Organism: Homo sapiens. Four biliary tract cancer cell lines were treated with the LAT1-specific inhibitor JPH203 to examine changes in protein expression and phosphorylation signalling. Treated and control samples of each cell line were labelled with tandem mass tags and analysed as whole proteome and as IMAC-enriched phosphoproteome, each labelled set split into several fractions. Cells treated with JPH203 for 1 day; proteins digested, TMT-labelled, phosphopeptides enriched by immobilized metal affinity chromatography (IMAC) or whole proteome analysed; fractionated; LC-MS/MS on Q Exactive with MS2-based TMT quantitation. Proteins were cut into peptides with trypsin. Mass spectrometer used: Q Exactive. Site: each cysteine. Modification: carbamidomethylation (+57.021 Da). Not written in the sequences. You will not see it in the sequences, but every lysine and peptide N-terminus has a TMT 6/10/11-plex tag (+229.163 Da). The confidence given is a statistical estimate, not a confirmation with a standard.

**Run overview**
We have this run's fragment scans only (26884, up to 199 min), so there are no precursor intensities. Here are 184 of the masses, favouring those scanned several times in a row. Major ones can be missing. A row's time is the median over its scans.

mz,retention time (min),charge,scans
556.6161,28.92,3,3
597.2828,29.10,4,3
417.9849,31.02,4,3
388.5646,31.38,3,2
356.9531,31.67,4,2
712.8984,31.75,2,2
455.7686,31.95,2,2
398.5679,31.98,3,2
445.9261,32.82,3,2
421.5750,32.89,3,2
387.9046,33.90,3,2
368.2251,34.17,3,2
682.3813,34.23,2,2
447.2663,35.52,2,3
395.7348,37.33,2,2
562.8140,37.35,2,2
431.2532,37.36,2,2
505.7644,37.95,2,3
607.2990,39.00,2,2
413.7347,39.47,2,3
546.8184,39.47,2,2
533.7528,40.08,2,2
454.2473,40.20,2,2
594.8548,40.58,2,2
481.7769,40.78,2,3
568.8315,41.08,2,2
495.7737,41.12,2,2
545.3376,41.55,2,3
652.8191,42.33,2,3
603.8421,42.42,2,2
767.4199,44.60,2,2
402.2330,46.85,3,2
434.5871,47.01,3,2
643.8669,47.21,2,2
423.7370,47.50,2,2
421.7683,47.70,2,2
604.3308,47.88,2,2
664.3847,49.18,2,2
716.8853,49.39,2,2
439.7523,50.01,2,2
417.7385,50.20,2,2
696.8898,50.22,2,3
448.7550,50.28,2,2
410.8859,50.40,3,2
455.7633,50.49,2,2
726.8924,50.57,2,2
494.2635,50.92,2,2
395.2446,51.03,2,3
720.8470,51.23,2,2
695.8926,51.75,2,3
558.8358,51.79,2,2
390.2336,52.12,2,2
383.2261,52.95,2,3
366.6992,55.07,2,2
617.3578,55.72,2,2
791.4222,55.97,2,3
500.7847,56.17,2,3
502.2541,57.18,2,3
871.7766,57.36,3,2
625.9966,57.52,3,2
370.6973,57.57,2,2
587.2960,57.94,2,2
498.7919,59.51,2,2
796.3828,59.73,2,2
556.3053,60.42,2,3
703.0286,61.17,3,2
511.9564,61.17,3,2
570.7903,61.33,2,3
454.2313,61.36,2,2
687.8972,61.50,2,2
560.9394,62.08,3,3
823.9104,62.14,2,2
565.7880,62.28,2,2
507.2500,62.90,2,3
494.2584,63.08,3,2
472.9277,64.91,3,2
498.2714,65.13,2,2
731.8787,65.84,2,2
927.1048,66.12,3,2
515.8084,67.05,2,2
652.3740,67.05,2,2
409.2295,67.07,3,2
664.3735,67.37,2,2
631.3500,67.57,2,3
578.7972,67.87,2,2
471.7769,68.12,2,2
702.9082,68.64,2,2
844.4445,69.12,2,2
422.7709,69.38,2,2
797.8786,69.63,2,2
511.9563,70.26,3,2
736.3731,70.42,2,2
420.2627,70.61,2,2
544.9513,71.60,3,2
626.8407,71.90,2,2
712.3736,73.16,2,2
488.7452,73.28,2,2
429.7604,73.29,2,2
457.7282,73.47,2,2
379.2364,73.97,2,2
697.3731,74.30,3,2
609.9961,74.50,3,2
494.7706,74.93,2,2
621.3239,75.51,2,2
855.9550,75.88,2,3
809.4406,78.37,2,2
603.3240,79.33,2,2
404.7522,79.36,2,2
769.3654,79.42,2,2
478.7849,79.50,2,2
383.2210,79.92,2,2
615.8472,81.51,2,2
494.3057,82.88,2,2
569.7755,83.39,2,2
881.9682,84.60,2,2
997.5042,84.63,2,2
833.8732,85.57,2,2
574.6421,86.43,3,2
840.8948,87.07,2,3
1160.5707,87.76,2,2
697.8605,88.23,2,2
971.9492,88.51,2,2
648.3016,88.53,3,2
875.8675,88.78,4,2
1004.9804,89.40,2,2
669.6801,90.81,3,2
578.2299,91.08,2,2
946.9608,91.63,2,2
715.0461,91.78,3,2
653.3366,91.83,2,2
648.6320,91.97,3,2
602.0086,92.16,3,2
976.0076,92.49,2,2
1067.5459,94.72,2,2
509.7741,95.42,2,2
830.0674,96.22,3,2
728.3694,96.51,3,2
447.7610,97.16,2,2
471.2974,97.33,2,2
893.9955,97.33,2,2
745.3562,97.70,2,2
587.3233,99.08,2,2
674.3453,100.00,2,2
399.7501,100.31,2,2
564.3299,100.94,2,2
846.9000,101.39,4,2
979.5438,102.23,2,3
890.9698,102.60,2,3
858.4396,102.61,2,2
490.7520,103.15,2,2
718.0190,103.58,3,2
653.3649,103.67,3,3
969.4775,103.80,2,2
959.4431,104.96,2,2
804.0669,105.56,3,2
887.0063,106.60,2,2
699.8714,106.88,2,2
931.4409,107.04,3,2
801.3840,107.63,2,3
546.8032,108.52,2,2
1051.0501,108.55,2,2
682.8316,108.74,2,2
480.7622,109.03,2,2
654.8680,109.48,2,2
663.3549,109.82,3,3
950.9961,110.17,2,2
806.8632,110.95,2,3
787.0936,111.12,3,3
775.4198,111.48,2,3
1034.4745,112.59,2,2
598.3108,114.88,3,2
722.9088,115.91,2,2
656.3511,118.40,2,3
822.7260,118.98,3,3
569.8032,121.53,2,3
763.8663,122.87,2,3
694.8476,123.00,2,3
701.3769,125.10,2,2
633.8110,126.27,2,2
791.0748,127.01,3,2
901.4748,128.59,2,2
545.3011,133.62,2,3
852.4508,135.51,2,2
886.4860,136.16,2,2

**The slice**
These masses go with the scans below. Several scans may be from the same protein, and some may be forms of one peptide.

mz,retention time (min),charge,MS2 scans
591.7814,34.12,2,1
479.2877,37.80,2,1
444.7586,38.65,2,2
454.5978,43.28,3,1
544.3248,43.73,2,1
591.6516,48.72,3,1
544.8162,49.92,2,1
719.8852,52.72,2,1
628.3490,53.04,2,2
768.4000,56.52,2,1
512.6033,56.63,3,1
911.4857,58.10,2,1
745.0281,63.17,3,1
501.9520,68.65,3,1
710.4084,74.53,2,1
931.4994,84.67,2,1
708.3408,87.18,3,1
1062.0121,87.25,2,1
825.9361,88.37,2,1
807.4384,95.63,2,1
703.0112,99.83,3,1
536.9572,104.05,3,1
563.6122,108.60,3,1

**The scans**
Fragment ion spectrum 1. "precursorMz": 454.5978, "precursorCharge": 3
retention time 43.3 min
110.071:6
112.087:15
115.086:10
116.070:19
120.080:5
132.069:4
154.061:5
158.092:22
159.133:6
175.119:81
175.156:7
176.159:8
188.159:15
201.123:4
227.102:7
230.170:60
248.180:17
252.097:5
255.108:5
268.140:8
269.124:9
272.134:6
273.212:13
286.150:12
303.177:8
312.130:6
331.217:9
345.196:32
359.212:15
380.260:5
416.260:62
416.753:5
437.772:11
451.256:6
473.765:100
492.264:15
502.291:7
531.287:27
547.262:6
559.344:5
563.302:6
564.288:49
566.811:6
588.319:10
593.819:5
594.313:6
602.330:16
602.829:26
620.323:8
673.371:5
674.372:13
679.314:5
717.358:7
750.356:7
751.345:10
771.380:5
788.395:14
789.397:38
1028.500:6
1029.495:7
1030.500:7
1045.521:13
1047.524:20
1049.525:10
Best match: EKDDIQR [75%]; alternatively EKDDLQR [25%]
I/L variants: identical fragment masses.
Ions assigned (top candidate):
m/z 112.087: imm. R-NH3
m/z 158.092: y(1)-NH3
m/z 175.119: y(1)
m/z 230.170: tag ion
m/z 286.150: y(2)-NH3
m/z 303.177: y(2)
m/z 331.217: a(1)
m/z 359.212: b(1)
m/z 416.260: y(3)
m/z 473.765: b(4) 2+
m/z 502.291: y(6) 2+
m/z 531.287: y(4)
m/z 588.319: internal-KDD

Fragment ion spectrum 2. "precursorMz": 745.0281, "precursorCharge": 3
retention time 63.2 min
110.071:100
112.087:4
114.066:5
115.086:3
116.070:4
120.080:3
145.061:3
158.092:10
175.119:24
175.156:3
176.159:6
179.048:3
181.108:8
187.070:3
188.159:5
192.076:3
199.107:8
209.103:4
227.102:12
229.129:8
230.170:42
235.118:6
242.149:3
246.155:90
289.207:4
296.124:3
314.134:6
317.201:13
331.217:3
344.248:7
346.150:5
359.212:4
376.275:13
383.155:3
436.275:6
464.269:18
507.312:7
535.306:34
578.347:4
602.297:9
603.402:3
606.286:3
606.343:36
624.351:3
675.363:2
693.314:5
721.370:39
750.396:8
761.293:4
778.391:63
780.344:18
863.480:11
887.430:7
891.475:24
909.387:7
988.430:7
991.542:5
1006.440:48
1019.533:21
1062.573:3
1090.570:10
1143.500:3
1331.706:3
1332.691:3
Best match: SFAAN[Deamidated]GIQAHPESSTGSDAR [99%]
Ions assigned:
m/z 110.071: imm. H
m/z 112.087: imm. R-NH3
m/z 120.080: imm. F
m/z 145.061: internal-GS
m/z 158.092: y(1)-NH3
m/z 175.119: y(1)
m/z 181.108: internal-AH-CO
m/z 187.070: internal-AN[Deamidated]
m/z 199.107: internal-PE-CO
m/z 209.103: internal-AH
m/z 227.102: internal-PE
m/z 229.129: y(2)-NH3
m/z 230.170: tag ion
m/z 235.118: internal-HP
m/z 242.149: internal-IQ
m/z 246.155: y(2)
m/z 289.207: a(1)
m/z 296.124: internal-PES-H2O
m/z 314.134: internal-PES
m/z 317.201: b(1)
m/z 436.275: a(2)
m/z 464.269: b(2)
m/z 507.312: a(3)
m/z 535.306: b(3)
m/z 578.347: a(4)
m/z 606.286: y(6)
m/z 606.343: b(4)
m/z 693.314: y(7)
m/z 721.370: b(5)
m/z 750.396: a(6)
m/z 778.391: b(6)
m/z 780.344: y(8)
m/z 863.480: a(7)
m/z 891.475: b(7)
m/z 909.387: y(9)
m/z 988.430: y(10)-H2O
m/z 991.542: a(8)
m/z 1006.440: y(10)
m/z 1019.533: b(8)
m/z 1062.573: a(9)
m/z 1090.570: b(9)
m/z 1143.500: y(11)

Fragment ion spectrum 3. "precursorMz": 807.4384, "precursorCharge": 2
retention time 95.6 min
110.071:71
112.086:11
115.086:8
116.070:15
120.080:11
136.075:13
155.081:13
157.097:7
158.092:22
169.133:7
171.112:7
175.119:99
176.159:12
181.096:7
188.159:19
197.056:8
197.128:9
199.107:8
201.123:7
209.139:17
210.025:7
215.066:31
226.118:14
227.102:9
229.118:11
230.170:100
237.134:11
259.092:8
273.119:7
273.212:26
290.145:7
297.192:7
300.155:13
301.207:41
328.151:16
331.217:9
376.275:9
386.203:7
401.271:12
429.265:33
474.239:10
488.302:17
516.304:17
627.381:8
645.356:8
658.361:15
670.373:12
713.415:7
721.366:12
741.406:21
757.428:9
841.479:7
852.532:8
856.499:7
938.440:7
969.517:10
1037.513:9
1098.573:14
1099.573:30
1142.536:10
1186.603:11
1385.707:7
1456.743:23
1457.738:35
Best match: AQSPGAVEEILDR [99%]
Ions assigned:
m/z 112.086: imm. R-NH3
m/z 158.092: y(1)-NH3
m/z 175.119: y(1)
m/z 226.118: internal-PGA
m/z 230.170: tag ion
m/z 273.119: y(2)-NH3
m/z 273.212: a(1)
m/z 290.145: y(2)
m/z 300.155: internal-AVE
m/z 301.207: b(1)
m/z 386.203: y(3)-NH3
m/z 401.271: a(2)
m/z 429.265: b(2)
m/z 488.302: a(3)
m/z 645.356: y(5)
m/z 670.373: b(5)
m/z 713.415: a(6)
m/z 741.406: b(6)
m/z 969.517: b(8)

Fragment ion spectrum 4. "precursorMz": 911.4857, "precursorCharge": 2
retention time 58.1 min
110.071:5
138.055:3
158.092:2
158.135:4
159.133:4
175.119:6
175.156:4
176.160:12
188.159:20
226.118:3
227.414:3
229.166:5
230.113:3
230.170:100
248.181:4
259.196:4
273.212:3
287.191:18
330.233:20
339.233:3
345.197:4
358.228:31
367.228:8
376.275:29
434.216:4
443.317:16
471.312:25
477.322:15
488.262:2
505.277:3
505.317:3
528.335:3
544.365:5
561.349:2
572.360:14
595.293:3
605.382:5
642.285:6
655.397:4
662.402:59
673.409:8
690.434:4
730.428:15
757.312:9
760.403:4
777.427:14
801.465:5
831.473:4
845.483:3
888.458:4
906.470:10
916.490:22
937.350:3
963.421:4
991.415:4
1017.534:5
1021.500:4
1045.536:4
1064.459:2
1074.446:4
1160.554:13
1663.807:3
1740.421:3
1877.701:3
Best match: GALTTQDEN[Deamidated]GQTK [99%]
Ions assigned:
m/z 230.113: internal-TQ
m/z 230.170: tag ion
m/z 259.196: a(1)
m/z 287.191: b(1)
m/z 330.233: a(2)
m/z 358.228: b(2)
m/z 376.275: y(1)
m/z 443.317: a(3)
m/z 471.312: b(3)
m/z 477.322: y(2)
m/z 544.365: a(4)
m/z 572.360: b(4)
m/z 605.382: y(3)
m/z 655.397: b(5)-H2O
m/z 662.402: y(4)
m/z 673.409: b(5)
m/z 760.403: y(5)-NH3
m/z 777.427: y(5)
m/z 801.465: b(6)
m/z 888.458: y(6)-H2O
m/z 906.470: y(6)
m/z 916.490: b(7)
m/z 1017.534: a(8)
m/z 1021.500: y(7)
m/z 1045.536: b(8)
m/z 1160.554: b(9)

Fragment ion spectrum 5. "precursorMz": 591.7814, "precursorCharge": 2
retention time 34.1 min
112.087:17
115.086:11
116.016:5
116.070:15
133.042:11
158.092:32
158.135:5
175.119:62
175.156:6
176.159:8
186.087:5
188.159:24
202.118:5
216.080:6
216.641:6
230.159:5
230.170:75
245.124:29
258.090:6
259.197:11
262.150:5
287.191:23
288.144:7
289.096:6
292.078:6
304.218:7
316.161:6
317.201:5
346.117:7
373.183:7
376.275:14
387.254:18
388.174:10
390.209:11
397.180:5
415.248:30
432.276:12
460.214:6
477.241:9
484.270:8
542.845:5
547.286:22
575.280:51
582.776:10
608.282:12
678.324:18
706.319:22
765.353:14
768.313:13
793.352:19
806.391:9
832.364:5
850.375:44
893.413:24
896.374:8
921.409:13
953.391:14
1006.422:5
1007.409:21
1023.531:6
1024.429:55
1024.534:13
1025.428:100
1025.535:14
Best match: GQCMSGASR [99%]
Ions assigned:
m/z 112.087: imm. R-NH3
m/z 133.042: imm. C(cam)
m/z 158.092: y(1)-NH3
m/z 175.119: y(1)
m/z 230.170: tag ion
m/z 245.124: y(2)-NH3
m/z 259.197: a(1)
m/z 262.150: y(2)
m/z 287.191: b(1)
m/z 289.096: internal-QC
m/z 292.078: internal-CM
m/z 316.161: y(3)-NH3
m/z 373.183: y(4)-NH3
m/z 387.254: a(2)
m/z 390.209: y(4)
m/z 415.248: b(2)
m/z 460.214: y(5)-NH3
m/z 477.241: y(5)
m/z 547.286: a(3)
m/z 575.280: b(3)
m/z 582.776: parent-H2O 2+
m/z 608.282: y(6)
m/z 678.324: a(4)
m/z 706.319: b(4)
m/z 765.353: a(5)
m/z 768.313: y(7)
m/z 793.352: b(5)
m/z 832.364: b(6)-H2O
m/z 850.375: b(6)
m/z 893.413: a(7)
m/z 896.374: y(8)
m/z 921.409: b(7)

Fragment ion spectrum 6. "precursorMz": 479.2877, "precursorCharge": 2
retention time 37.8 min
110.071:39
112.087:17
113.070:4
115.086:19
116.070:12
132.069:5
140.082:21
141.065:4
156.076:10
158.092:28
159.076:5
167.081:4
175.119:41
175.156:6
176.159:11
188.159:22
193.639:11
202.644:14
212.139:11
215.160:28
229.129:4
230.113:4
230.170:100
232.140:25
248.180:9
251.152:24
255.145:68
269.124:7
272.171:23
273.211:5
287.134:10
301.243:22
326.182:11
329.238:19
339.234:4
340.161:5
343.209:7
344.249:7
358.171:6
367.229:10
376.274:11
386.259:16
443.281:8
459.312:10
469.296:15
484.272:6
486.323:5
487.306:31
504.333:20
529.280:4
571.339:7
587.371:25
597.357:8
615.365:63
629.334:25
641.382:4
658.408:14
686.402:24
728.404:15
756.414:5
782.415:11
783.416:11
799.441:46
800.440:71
Best match: VGTQAPR [99%]
Ions assigned:
m/z 112.087: imm. R-NH3
m/z 158.092: y(1)-NH3
m/z 175.119: y(1)
m/z 230.170: tag ion
m/z 255.145: y(2)-NH3
m/z 269.124: internal-GTQ-H2O
m/z 272.171: y(2)
m/z 287.134: internal-GTQ
m/z 301.243: a(1)
m/z 326.182: y(3)-NH3
m/z 329.238: b(1)
m/z 343.209: y(3)
m/z 358.171: internal-GTQA
m/z 386.259: b(2)
m/z 459.312: a(3)
m/z 469.296: b(3)-H2O
m/z 487.306: b(3)
m/z 587.371: a(4)
m/z 597.357: b(4)-H2O
m/z 615.365: b(4)
m/z 629.334: y(6)
m/z 658.408: a(5)
m/z 686.402: b(5)

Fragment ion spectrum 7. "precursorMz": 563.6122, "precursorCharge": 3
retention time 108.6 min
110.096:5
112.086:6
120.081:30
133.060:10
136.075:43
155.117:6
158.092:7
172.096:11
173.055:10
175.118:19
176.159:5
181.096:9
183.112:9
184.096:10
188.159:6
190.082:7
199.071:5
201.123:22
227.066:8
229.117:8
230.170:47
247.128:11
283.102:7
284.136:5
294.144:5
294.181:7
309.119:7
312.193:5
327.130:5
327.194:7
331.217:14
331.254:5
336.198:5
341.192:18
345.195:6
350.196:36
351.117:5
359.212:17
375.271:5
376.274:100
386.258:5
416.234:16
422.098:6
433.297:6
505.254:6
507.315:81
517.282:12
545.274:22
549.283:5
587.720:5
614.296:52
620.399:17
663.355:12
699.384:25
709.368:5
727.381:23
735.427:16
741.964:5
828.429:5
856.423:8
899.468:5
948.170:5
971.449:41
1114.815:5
Best match: EGES[Phospho]LEDLMK [99%]
Ions assigned:
m/z 201.123: internal-DL-CO
m/z 229.117: internal-DL
m/z 230.170: tag ion
m/z 331.217: a(1)
m/z 359.212: b(1)
m/z 376.274: y(1)
m/z 416.234: b(2)
m/z 507.315: y(2)
m/z 517.282: a(3)
m/z 545.274: b(3)
m/z 614.296: b(4)-H3PO4
m/z 620.399: y(3)
m/z 727.381: b(5)-H3PO4
m/z 735.427: y(4)
m/z 856.423: b(6)-H3PO4
m/z 971.449: b(7)-H3PO4

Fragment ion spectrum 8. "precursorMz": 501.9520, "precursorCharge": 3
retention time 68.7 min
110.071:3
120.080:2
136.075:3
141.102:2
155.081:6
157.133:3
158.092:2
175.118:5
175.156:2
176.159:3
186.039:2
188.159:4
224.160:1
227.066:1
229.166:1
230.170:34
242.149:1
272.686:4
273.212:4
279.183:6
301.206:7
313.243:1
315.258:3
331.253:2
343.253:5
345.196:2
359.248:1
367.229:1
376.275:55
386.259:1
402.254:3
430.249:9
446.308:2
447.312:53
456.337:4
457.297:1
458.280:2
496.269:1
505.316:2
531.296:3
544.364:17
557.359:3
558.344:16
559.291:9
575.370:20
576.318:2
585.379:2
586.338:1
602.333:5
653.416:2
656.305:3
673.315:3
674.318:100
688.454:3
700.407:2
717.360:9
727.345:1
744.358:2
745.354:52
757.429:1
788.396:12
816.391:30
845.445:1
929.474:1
Best match: AEEDAALQAK [99%]
Ions assigned:
m/z 224.160: y(2) 2+
m/z 230.170: tag ion
m/z 242.149: internal-LQ
m/z 273.212: a(1)
m/z 301.206: b(1)
m/z 359.248: y(1)-NH3
m/z 376.275: y(1)
m/z 402.254: a(2)
m/z 430.249: b(2)
m/z 447.312: y(2)
m/z 531.296: a(3)
m/z 557.359: y(3)-H2O
m/z 558.344: y(3)-NH3
m/z 559.291: b(3)
m/z 575.370: y(3)
m/z 656.305: b(4)-H2O
m/z 674.318: b(4)
m/z 688.454: y(4)
m/z 717.360: a(5)
m/z 727.345: b(5)-H2O
m/z 745.354: b(5)
m/z 788.396: a(6)
m/z 816.391: b(6)
m/z 929.474: b(7)

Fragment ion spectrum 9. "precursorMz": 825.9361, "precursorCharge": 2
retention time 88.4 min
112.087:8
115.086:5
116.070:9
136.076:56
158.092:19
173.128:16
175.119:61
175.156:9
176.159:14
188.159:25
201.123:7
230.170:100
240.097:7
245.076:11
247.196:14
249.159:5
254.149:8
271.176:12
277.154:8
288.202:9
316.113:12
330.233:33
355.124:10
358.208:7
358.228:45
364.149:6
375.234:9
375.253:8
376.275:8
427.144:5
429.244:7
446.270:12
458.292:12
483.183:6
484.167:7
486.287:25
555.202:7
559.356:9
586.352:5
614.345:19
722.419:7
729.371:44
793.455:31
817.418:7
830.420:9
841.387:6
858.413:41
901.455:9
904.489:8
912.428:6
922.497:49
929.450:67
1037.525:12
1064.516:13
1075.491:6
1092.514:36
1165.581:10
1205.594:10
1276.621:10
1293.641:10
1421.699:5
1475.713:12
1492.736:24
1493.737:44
Best match: QQQDEAYLASLR [99%]
Ions assigned:
m/z 112.087: imm. R-NH3
m/z 136.076: imm. Y
m/z 158.092: y(1)-NH3
m/z 173.128: internal-SL-CO
m/z 175.119: y(1)
m/z 201.123: internal-SL
m/z 230.170: tag ion
m/z 245.076: internal-DE
m/z 249.159: internal-YL-CO
m/z 271.176: y(2)-NH3
m/z 277.154: internal-YL
m/z 288.202: y(2)
m/z 316.113: internal-DEA
m/z 330.233: a(1)
m/z 358.208: y(3)-NH3
m/z 358.228: b(1)
m/z 364.149: internal-EAY
m/z 375.234: y(3)
m/z 429.244: y(4)-NH3
m/z 446.270: y(4)
m/z 458.292: a(2)
m/z 486.287: b(2)
m/z 559.356: y(5)
m/z 586.352: a(3)
m/z 614.345: b(3)
m/z 722.419: y(6)
m/z 729.371: b(4)
m/z 793.455: y(7)
m/z 817.418: parent-NH3 2+
m/z 830.420: a(5)
m/z 841.387: b(5)-NH3
m/z 858.413: b(5)
m/z 901.455: a(6)
m/z 904.489: y(8)-H2O
m/z 912.428: b(6)-NH3
m/z 922.497: y(8)
m/z 929.450: b(6)
m/z 1037.525: y(9)
m/z 1064.516: a(7)
m/z 1075.491: b(7)-NH3
m/z 1092.514: b(7)
m/z 1165.581: y(10)
m/z 1205.594: b(8)
m/z 1293.641: y(11)

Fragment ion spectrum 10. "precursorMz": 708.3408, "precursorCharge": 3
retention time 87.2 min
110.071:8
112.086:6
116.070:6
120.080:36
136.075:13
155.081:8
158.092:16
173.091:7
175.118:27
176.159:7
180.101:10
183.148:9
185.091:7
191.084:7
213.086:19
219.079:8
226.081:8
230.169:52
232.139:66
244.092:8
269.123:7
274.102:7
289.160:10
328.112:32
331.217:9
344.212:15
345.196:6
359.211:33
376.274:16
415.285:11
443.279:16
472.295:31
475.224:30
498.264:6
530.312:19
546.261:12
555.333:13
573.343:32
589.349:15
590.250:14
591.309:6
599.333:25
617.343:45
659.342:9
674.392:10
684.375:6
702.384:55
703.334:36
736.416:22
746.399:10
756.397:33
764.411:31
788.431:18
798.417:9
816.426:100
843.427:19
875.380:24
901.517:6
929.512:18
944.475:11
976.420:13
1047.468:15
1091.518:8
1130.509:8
Best match: EITENLM[Oxidation]ATGDLDQDGR [99%]
Ions assigned:
m/z 112.086: imm. R-NH3
m/z 155.081: internal-AT-H2O
m/z 158.092: y(1)-NH3
m/z 173.091: internal-AT
m/z 175.118: y(1)
m/z 191.084: internal-M[Oxidation]A-CO
m/z 219.079: internal-M[Oxidation]A
m/z 226.081: internal-EN-H2O
m/z 230.169: tag ion
m/z 232.139: y(2)
m/z 244.092: internal-EN
m/z 274.102: internal-TGD
m/z 331.217: a(1)
m/z 359.211: b(1)
m/z 472.295: b(2)
m/z 475.224: y(4)
m/z 555.333: b(3)-H2O
m/z 573.343: b(3)
m/z 590.250: y(5)
m/z 674.392: a(4)
m/z 684.375: b(4)-H2O
m/z 702.384: b(4)
m/z 703.334: y(6)
m/z 788.431: a(5)
m/z 798.417: b(5)-H2O
m/z 816.426: b(5)
m/z 875.380: y(8)
m/z 901.517: a(6)
m/z 929.512: b(6)
m/z 976.420: y(9)
m/z 1047.468: y(10)
m/z 1130.509: y(11)-CH4SO

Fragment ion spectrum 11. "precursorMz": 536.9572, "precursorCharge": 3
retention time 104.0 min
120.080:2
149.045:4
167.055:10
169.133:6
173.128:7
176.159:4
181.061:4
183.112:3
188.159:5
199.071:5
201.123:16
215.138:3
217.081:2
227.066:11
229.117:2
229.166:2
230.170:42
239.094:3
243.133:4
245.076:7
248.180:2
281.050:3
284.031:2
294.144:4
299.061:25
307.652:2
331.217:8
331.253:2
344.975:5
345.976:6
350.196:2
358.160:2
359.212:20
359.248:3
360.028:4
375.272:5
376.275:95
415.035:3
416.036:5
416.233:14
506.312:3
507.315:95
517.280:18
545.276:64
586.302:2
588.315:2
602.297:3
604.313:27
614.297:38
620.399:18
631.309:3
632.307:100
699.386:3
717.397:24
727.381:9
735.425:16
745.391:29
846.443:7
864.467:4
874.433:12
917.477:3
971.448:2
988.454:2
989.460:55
Relative to scan 7, the neutral mass is about 79.97 Da lighter. Recurring here: scan 7's b(1), b(2), b(3), y(1), y(2), y(3) and y(4).
Best match: EGESLEDLMK [99%]
Ions assigned:
m/z 173.128: internal-SL-CO
m/z 183.112: internal-SL-H2O
m/z 199.071: internal-ES-H2O
m/z 201.123: internal-SL
m/z 215.138: internal-LE-CO
m/z 217.081: internal-ES
m/z 227.066: internal-ED-H2O
m/z 229.117: internal-DL
m/z 230.170: tag ion
m/z 243.133: internal-LE
m/z 245.076: internal-ED
m/z 331.217: a(1)
m/z 358.160: internal-LED
m/z 359.212: b(1)
m/z 359.248: y(1)-NH3
m/z 376.275: y(1)
m/z 416.233: b(2)
m/z 507.315: y(2)
m/z 517.280: a(3)
m/z 545.276: b(3)
m/z 588.315: y(8)-H2O 2+
m/z 604.313: a(4)
m/z 614.297: b(4)-H2O
m/z 620.399: y(3)
m/z 632.307: b(4)
m/z 717.397: a(5)
m/z 727.381: b(5)-H2O
m/z 735.425: y(4)
m/z 745.391: b(5)
m/z 846.443: a(6)
m/z 864.467: y(5)
m/z 874.433: b(6)
m/z 971.448: b(7)-H2O
m/z 989.460: b(7)

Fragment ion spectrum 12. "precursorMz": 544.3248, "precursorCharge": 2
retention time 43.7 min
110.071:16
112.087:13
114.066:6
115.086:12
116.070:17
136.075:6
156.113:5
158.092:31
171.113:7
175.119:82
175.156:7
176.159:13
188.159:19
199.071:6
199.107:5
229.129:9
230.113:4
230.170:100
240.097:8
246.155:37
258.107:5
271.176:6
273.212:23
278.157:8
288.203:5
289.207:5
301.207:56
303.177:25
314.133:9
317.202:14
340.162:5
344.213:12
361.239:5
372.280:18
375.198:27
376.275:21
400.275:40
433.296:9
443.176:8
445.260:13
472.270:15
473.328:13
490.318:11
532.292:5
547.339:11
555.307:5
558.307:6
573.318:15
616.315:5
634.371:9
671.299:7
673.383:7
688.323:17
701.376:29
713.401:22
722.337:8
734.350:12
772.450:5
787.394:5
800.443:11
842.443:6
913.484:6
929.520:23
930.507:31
Best match: NQTQVLR [99%]
Ions assigned:
m/z 112.087: imm. R-NH3
m/z 158.092: y(1)-NH3
m/z 175.119: y(1)
m/z 230.170: tag ion
m/z 271.176: y(2)-NH3
m/z 288.203: y(2)
m/z 344.213: b(1)
m/z 472.270: b(2)
m/z 555.307: b(3)-H2O
m/z 573.318: b(3)
m/z 673.383: a(4)
m/z 701.376: b(4)
m/z 772.450: a(5)
m/z 800.443: b(5)
Probable second peptide in the scan: AVPTDEAR, 2+, precursor 544.30. Ions: y(2) 246.155, y(3) 375.198, b(2) 400.275, y(6) 688.323, b(5) 713.401, y(7) 787.394, b(6) 842.443, b(7) 913.484

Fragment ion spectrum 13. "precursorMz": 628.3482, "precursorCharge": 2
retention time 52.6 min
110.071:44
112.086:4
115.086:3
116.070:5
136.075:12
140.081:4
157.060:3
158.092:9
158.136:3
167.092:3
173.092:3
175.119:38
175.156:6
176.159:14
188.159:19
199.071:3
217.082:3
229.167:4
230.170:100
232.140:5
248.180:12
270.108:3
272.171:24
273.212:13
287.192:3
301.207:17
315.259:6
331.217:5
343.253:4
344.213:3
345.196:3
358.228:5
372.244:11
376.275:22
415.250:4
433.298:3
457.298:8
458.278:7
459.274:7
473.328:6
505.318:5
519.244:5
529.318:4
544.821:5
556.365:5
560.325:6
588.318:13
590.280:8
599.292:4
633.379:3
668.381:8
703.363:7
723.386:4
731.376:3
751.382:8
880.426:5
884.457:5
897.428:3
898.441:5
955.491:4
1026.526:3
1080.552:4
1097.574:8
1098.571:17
Best match: AASEYEK [99%]
Ions assigned:
m/z 136.075: imm. Y
m/z 230.170: tag ion
m/z 273.212: a(1)
m/z 301.207: b(1)
m/z 372.244: b(2)
m/z 376.275: y(1)
m/z 459.274: b(3)
m/z 505.318: y(2)
m/z 560.325: a(4)
m/z 588.318: b(4)
m/z 668.381: y(3)
m/z 723.386: a(5)
m/z 751.382: b(5)
m/z 880.426: b(6)
m/z 884.457: y(5)
m/z 955.491: y(6)

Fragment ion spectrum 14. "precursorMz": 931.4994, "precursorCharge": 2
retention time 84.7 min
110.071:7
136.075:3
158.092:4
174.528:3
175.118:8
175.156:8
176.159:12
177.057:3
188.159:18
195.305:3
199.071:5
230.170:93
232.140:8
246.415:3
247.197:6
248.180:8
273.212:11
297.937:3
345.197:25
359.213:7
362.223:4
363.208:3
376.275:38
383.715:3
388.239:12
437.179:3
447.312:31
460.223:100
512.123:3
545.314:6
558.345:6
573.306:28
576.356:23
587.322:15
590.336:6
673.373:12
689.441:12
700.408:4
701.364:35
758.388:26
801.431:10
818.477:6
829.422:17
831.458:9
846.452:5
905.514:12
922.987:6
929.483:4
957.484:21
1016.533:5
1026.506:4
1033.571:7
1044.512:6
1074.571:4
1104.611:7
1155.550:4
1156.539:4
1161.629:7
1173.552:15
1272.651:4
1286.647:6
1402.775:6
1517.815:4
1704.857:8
Best match: DDLQGAQSEIEAK [99%]
Ions assigned:
m/z 230.170: tag ion
m/z 345.197: b(1)
m/z 376.275: y(1)
m/z 447.312: y(2)
m/z 460.223: b(2)
m/z 545.314: a(3)
m/z 558.345: y(3)-H2O
m/z 573.306: b(3)
m/z 576.356: y(3)
m/z 673.373: a(4)
m/z 689.441: y(4)
m/z 701.364: b(4)
m/z 758.388: b(5)
m/z 801.431: a(6)
m/z 818.477: y(5)
m/z 829.422: b(6)
m/z 905.514: y(6)
m/z 922.987: parent-NH3 2+
m/z 929.483: a(7)
m/z 957.484: b(7)
m/z 1016.533: y(7)-NH3
m/z 1026.506: b(8)-H2O
m/z 1033.571: y(7)
m/z 1044.512: b(8)
m/z 1104.611: y(8)
m/z 1155.550: b(9)-H2O
m/z 1156.539: b(9)-NH3
m/z 1161.629: y(9)
m/z 1173.552: b(9)
m/z 1272.651: y(10)-NH3
m/z 1286.647: b(10)
m/z 1402.775: y(11)
m/z 1517.815: y(12)

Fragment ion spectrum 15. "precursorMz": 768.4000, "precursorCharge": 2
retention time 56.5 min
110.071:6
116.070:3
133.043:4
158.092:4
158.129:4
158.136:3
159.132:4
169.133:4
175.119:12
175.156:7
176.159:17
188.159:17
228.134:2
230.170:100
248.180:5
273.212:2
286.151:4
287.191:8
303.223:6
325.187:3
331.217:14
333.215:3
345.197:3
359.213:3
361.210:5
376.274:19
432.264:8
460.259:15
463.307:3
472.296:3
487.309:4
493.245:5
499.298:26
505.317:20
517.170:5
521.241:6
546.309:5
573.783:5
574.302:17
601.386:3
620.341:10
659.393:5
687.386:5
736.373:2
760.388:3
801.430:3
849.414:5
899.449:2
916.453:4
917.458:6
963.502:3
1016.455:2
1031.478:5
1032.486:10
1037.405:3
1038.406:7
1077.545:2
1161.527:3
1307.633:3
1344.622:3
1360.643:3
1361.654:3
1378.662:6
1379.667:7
Best match: TENLNDDEK [99%]
Ions assigned:
m/z 230.170: tag ion
m/z 303.223: a(1)
m/z 331.217: b(1)
m/z 376.274: y(1)
m/z 432.264: a(2)
m/z 460.259: b(2)
m/z 487.309: y(2)-H2O
m/z 505.317: y(2)
m/z 546.309: a(3)
m/z 574.302: b(3)
m/z 620.341: y(3)
m/z 659.393: a(4)
m/z 687.386: b(4)
m/z 801.430: b(5)
m/z 849.414: y(5)
m/z 916.453: b(6)
m/z 1031.478: b(7)

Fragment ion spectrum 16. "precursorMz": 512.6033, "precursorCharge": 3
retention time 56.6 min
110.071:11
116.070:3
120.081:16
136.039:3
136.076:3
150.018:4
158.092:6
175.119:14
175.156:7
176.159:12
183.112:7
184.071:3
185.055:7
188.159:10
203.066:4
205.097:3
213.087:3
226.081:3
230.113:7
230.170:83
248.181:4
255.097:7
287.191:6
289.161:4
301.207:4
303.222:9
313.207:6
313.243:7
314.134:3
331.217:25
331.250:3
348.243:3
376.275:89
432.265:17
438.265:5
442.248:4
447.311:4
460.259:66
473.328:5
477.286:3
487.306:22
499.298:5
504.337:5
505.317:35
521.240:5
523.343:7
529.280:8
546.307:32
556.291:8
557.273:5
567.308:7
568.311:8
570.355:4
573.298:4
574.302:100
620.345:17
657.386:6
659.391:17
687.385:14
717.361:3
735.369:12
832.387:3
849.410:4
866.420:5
Same neutral mass as scan 15, at another charge and at about the same time. The peaks in common include that scan's b(1), b(2), b(3), b(4), y(1), y(2), y(3) and y(5).
Best match: TENLNDDEK [99%]
Ions assigned:
m/z 230.170: tag ion
m/z 303.222: a(1)
m/z 331.217: b(1)
m/z 376.275: y(1)
m/z 432.265: a(2)
m/z 442.248: b(2)-H2O
m/z 460.259: b(2)
m/z 487.306: y(2)-H2O
m/z 505.317: y(2)
m/z 546.307: a(3)
m/z 556.291: b(3)-H2O
m/z 557.273: b(3)-NH3
m/z 574.302: b(3)
m/z 620.345: y(3)
m/z 659.391: a(4)
m/z 687.385: b(4)
m/z 717.361: y(4)-H2O
m/z 735.369: y(4)
m/z 832.387: y(5)-NH3
m/z 849.410: y(5)

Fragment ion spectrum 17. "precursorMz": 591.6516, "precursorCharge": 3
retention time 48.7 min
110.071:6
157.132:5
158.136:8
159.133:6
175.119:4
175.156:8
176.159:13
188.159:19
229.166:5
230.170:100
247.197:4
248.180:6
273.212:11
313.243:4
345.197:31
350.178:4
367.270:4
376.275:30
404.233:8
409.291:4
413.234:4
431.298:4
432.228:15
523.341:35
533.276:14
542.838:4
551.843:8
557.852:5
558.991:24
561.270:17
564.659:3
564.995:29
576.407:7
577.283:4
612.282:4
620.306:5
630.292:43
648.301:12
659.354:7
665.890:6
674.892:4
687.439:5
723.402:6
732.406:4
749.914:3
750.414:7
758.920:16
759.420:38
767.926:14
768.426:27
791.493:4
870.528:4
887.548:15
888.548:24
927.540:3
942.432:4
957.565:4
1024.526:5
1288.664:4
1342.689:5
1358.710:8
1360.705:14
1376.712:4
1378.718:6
Best match: DSES[Phospho]PSQKK [90%]; alternatively DSESPS[Phospho]QKK [5%]
The peaks do not settle the modification site.
Ions assigned (top candidate):
m/z 230.170: tag ion
m/z 345.197: b(1)
m/z 367.270: y(2) 2+
m/z 376.275: y(1)
m/z 404.233: a(2)
m/z 431.298: y(3) 2+
m/z 432.228: b(2)
m/z 523.341: y(5) 2+
m/z 533.276: a(3)
m/z 557.852: y(6)-H3PO4 2+
m/z 558.991: parent-H3PO4 3+
m/z 561.270: b(3)
m/z 630.292: b(4)-H3PO4
m/z 665.890: y(8)-H3PO4 2+
m/z 942.432: b(7)-H3PO4

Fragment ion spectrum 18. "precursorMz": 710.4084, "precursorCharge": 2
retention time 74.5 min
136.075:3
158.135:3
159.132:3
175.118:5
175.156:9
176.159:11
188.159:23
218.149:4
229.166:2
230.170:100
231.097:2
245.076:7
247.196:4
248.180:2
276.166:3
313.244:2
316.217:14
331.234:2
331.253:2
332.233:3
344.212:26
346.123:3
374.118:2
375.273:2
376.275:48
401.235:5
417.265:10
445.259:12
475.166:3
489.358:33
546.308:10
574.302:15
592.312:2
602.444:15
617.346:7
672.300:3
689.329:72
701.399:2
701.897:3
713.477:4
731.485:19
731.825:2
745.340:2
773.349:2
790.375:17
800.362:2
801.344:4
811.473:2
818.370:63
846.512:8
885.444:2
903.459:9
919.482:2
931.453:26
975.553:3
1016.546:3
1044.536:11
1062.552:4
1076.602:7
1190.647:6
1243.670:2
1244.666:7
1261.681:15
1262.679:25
Best match: NTEDEILK [99%]
Ions assigned:
m/z 230.170: tag ion
m/z 231.097: internal-TE
m/z 245.076: internal-ED
m/z 316.217: a(1)
m/z 344.212: b(1)
m/z 346.123: internal-TED
m/z 374.118: internal-EDE
m/z 376.275: y(1)
m/z 417.265: a(2)
m/z 445.259: b(2)
m/z 475.166: internal-TEDE
m/z 489.358: y(2)
m/z 546.308: a(3)
m/z 574.302: b(3)
m/z 602.444: y(3)
m/z 672.300: b(4)-NH3
m/z 689.329: b(4)
m/z 701.399: parent-H2O 2+
m/z 701.897: parent-NH3 2+
m/z 713.477: y(4)-H2O
m/z 731.485: y(4)
m/z 790.375: a(5)
m/z 800.362: b(5)-H2O
m/z 801.344: b(5)-NH3
m/z 818.370: b(5)
m/z 846.512: y(5)
m/z 903.459: a(6)
m/z 931.453: b(6)
m/z 975.553: y(6)
m/z 1016.546: a(7)
m/z 1044.536: b(7)
m/z 1076.602: y(7)

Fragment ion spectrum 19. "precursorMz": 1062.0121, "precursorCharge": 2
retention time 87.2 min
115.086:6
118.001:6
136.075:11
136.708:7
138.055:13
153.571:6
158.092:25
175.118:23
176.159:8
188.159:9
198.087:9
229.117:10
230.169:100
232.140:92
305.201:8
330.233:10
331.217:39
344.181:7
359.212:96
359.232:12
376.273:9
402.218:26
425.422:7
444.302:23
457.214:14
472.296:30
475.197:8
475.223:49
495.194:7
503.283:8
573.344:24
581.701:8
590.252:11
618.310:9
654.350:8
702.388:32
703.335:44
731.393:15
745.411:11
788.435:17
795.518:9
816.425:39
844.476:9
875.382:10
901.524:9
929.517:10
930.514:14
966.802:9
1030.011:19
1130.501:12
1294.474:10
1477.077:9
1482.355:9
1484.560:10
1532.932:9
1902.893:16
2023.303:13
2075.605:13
The same neutral mass as scan 10, at another charge and at about the same time. Shared peaks include that scan's b(5), b(6), y(1), y(2), y(4), y(5), y(6) and y(8).
Best match: EITENLM[Oxidation]ATGDLDQDGR [99%]
Ions assigned:
m/z 158.092: y(1)-NH3
m/z 175.118: y(1)
m/z 229.117: internal-DL
m/z 230.169: tag ion
m/z 232.140: y(2)
m/z 331.217: a(1)
m/z 344.181: internal-ITE
m/z 359.212: b(1)
m/z 444.302: a(2)
m/z 457.214: y(4)-H2O
m/z 472.296: b(2)
m/z 475.223: y(4)
m/z 573.344: b(3)
m/z 590.252: y(5)
m/z 702.388: b(4)
m/z 703.335: y(6)
m/z 788.435: a(5)
m/z 816.425: b(5)
m/z 875.382: y(8)
m/z 929.517: b(6)
m/z 1030.011: parent-CH4SO 2+
m/z 1130.501: y(11)-CH4SO

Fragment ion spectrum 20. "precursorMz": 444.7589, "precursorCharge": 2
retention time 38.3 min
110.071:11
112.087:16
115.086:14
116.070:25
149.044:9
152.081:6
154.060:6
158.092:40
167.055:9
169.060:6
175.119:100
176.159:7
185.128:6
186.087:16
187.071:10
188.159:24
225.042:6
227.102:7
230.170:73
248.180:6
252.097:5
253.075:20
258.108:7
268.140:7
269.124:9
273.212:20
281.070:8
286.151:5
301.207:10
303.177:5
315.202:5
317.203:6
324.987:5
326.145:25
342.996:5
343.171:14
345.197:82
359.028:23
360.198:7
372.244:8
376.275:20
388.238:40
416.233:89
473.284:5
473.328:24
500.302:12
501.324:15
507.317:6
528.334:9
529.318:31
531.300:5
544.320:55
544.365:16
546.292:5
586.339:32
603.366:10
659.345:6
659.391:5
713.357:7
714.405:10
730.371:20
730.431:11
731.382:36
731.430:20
Best match: AQ[Deamidated]VGAGR [95%]
Ions assigned:
m/z 112.087: imm. R-NH3
m/z 158.092: y(1)-NH3
m/z 175.119: y(1)
m/z 186.087: internal-GAG
m/z 230.170: tag ion
m/z 273.212: a(1)
m/z 286.151: y(3)-NH3
m/z 301.207: b(1)
m/z 303.177: y(3)
m/z 343.171: y(4)-NH3
m/z 360.198: y(4)
m/z 501.324: a(3)
m/z 529.318: b(3)
m/z 586.339: b(4)

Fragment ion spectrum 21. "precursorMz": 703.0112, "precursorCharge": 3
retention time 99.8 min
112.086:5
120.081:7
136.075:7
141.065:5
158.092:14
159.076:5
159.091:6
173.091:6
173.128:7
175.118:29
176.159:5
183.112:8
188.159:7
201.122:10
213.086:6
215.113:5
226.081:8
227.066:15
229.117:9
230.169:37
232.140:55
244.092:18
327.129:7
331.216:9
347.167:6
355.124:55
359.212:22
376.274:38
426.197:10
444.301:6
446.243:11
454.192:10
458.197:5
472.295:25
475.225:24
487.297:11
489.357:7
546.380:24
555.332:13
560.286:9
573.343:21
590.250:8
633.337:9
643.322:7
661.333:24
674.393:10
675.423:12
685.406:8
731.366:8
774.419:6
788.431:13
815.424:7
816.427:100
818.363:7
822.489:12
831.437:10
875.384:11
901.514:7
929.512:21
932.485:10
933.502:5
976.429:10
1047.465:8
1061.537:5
Compared with scan 10, this peptide measures about 15.99 Da lighter. The peaks in common include scan 10's b(6), y(1), y(2), y(4), y(5), y(8), y(9) and y(10).
Best match: EITENLMATGDLDQDGR [99%]
Ions assigned:
m/z 112.086: imm. R-NH3
m/z 141.065: internal-TG-H2O
m/z 158.092: y(1)-NH3
m/z 159.076: internal-TG
m/z 173.091: internal-AT
m/z 175.118: y(1)
m/z 201.122: internal-DL-CO
m/z 215.113: y(2)-NH3
m/z 226.081: internal-EN-H2O
m/z 229.117: internal-DL
m/z 230.169: tag ion
m/z 232.140: y(2)
m/z 244.092: internal-EN
m/z 331.216: a(1)
m/z 347.167: y(3)
m/z 359.212: b(1)
m/z 444.301: a(2)
m/z 458.197: y(4)-NH3
m/z 472.295: b(2)
m/z 475.225: y(4)
m/z 555.332: b(3)-H2O
m/z 573.343: b(3)
m/z 590.250: y(5)
m/z 788.431: a(5)
m/z 816.427: b(5)
m/z 818.363: y(7)
m/z 875.384: y(8)
m/z 901.514: a(6)
m/z 929.512: b(6)
m/z 976.429: y(9)
m/z 1047.465: y(10)

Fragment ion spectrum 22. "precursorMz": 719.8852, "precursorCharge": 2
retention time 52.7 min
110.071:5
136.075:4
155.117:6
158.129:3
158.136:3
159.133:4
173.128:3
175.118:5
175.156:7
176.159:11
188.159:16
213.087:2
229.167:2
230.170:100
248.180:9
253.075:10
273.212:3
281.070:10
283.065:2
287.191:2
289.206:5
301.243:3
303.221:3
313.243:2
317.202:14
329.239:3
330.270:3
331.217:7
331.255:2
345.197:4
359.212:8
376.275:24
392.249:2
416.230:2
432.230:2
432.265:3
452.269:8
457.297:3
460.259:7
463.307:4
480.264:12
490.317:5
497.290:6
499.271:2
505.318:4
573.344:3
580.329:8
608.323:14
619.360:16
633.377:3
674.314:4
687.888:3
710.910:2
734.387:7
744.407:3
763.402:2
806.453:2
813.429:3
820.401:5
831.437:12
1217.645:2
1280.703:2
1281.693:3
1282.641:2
Best match: SYQPN[Deamidated]ENK [99%]
Ions assigned:
m/z 136.075: imm. Y
m/z 230.170: tag ion
m/z 289.206: a(1)
m/z 317.202: b(1)
m/z 376.275: y(1)
m/z 452.269: a(2)
m/z 480.264: b(2)
m/z 490.317: y(2)
m/z 580.329: a(3)
m/z 608.323: b(3)
m/z 619.360: y(3)
m/z 734.387: y(4)
m/z 813.429: y(5)-H2O
m/z 820.401: b(5)
m/z 831.437: y(5)

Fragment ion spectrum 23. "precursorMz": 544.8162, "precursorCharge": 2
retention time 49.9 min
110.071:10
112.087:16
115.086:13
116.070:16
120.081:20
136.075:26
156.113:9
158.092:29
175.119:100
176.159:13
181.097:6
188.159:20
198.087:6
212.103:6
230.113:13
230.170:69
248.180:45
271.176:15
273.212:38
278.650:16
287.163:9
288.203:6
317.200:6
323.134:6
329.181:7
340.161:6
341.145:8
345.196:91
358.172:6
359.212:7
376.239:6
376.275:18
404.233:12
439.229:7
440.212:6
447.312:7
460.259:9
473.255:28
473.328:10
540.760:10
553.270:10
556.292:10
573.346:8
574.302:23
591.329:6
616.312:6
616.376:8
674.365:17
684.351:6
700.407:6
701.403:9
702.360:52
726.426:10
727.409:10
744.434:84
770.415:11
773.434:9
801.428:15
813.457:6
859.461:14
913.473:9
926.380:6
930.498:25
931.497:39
Against scan 12, the neutral mass is about 0.98 Da heavier. Shared peaks include scan 12's y(1) and y(2). Shifted by that mass: that scan's b(1) to 345.196, b(2) to 473.255, b(3) to 574.302, b(4) to 702.360, b(5) to 801.428.
Best match: N[Deamidated]QTQVLR [99%]
Ions assigned:
m/z 112.087: imm. R-NH3
m/z 158.092: y(1)-NH3
m/z 175.119: y(1)
m/z 212.103: internal-QT-H2O
m/z 230.113: internal-QT
m/z 230.170: tag ion
m/z 271.176: y(2)-NH3
m/z 288.203: y(2)
m/z 317.200: a(1)
m/z 329.181: internal-TQV
m/z 340.161: internal-QTQ-H2O
m/z 345.196: b(1)
m/z 358.172: internal-QTQ
m/z 473.255: b(2)
m/z 556.292: b(3)-H2O
m/z 574.302: b(3)
m/z 616.376: y(5)
m/z 674.365: a(4)
m/z 684.351: b(4)-H2O
m/z 702.360: b(4)
m/z 726.426: y(6)-H2O
m/z 727.409: y(6)-NH3
m/z 744.434: y(6)
m/z 773.434: a(5)
m/z 801.428: b(5)

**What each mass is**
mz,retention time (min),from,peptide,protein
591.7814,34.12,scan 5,GQCMSGASR,AKAP8L
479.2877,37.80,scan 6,VGTQAPR,TCOF1
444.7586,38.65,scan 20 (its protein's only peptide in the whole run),AQ[Deamidated]VGAGR,EXD3 (rests on one peptide)
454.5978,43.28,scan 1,EKDDIQR (I or L uncertain),LCP1 (or a close relative)
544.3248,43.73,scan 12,NQTQVLR,FAF2
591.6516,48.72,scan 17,DSES[Phospho]PSQKK (site uncertain),TCOF1
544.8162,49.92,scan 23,N[Deamidated]QTQVLR,FAF2
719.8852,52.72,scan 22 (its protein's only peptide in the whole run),SYQPN[Deamidated]ENK,FAM83B (rests on one peptide)
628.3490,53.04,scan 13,AASEYEK,SLMAP
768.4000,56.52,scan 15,TENLNDDEK,LCP1
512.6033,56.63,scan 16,TENLNDDEK,LCP1
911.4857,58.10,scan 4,GALTTQDEN[Deamidated]GQTK,AKAP8L
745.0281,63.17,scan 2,SFAAN[Deamidated]GIQAHPESSTGSDAR,DNTTIP2
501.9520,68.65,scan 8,AEEDAALQAK,TCOF1
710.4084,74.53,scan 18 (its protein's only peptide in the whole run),NTEDEILK,CDC5L (rests on one peptide)
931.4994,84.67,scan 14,DDLQGAQSEIEAK,SLMAP
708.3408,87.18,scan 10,EITENLM[Oxidation]ATGDLDQDGR,LCP1
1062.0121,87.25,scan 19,EITENLM[Oxidation]ATGDLDQDGR,LCP1
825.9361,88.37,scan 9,QQQDEAYLASLR,FAF2
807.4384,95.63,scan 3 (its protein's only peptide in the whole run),AQSPGAVEEILDR,BET1L (rests on one peptide)
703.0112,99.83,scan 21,EITENLMATGDLDQDGR,LCP1
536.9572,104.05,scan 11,EGESLEDLMK,LCP1
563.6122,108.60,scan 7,EGES[Phospho]LEDLMK,LCP1

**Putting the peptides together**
- Scans 1, 7, 10, 11, 15, 16, 19 and 21: 4 peptides of Plastin-2 (LCP1, P13796). These scans cover residues 52-68, 254-263, 327-333 and 571-579 of its 627 residues. 1 of the peptides could also come from a close relative.
- Scans 4 and 5: 2 peptides of A-kinase anchor protein 8-like (AKAP8L, Q9ULX6). These scans cover residues 209-217 and 350-362 of its 646 residues.
- Scans 6, 8 and 17: 3 peptides of Treacle protein (TCOF1, Q13428). These scans cover residues 65-74, 661-667 and 1468-1476 of its 1488 residues.
- Scans 9, 12 and 23: 2 peptides of FAS-associated factor 2 (FAF2, Q96CS3). These scans cover residues 284-302 of its 445 residues.
- Scans 13 and 14: 2 peptides of Sarcolemmal membrane-associated protein (SLMAP, Q14BN4). These scans cover residues 484-496 and 622-628 of its 828 residues.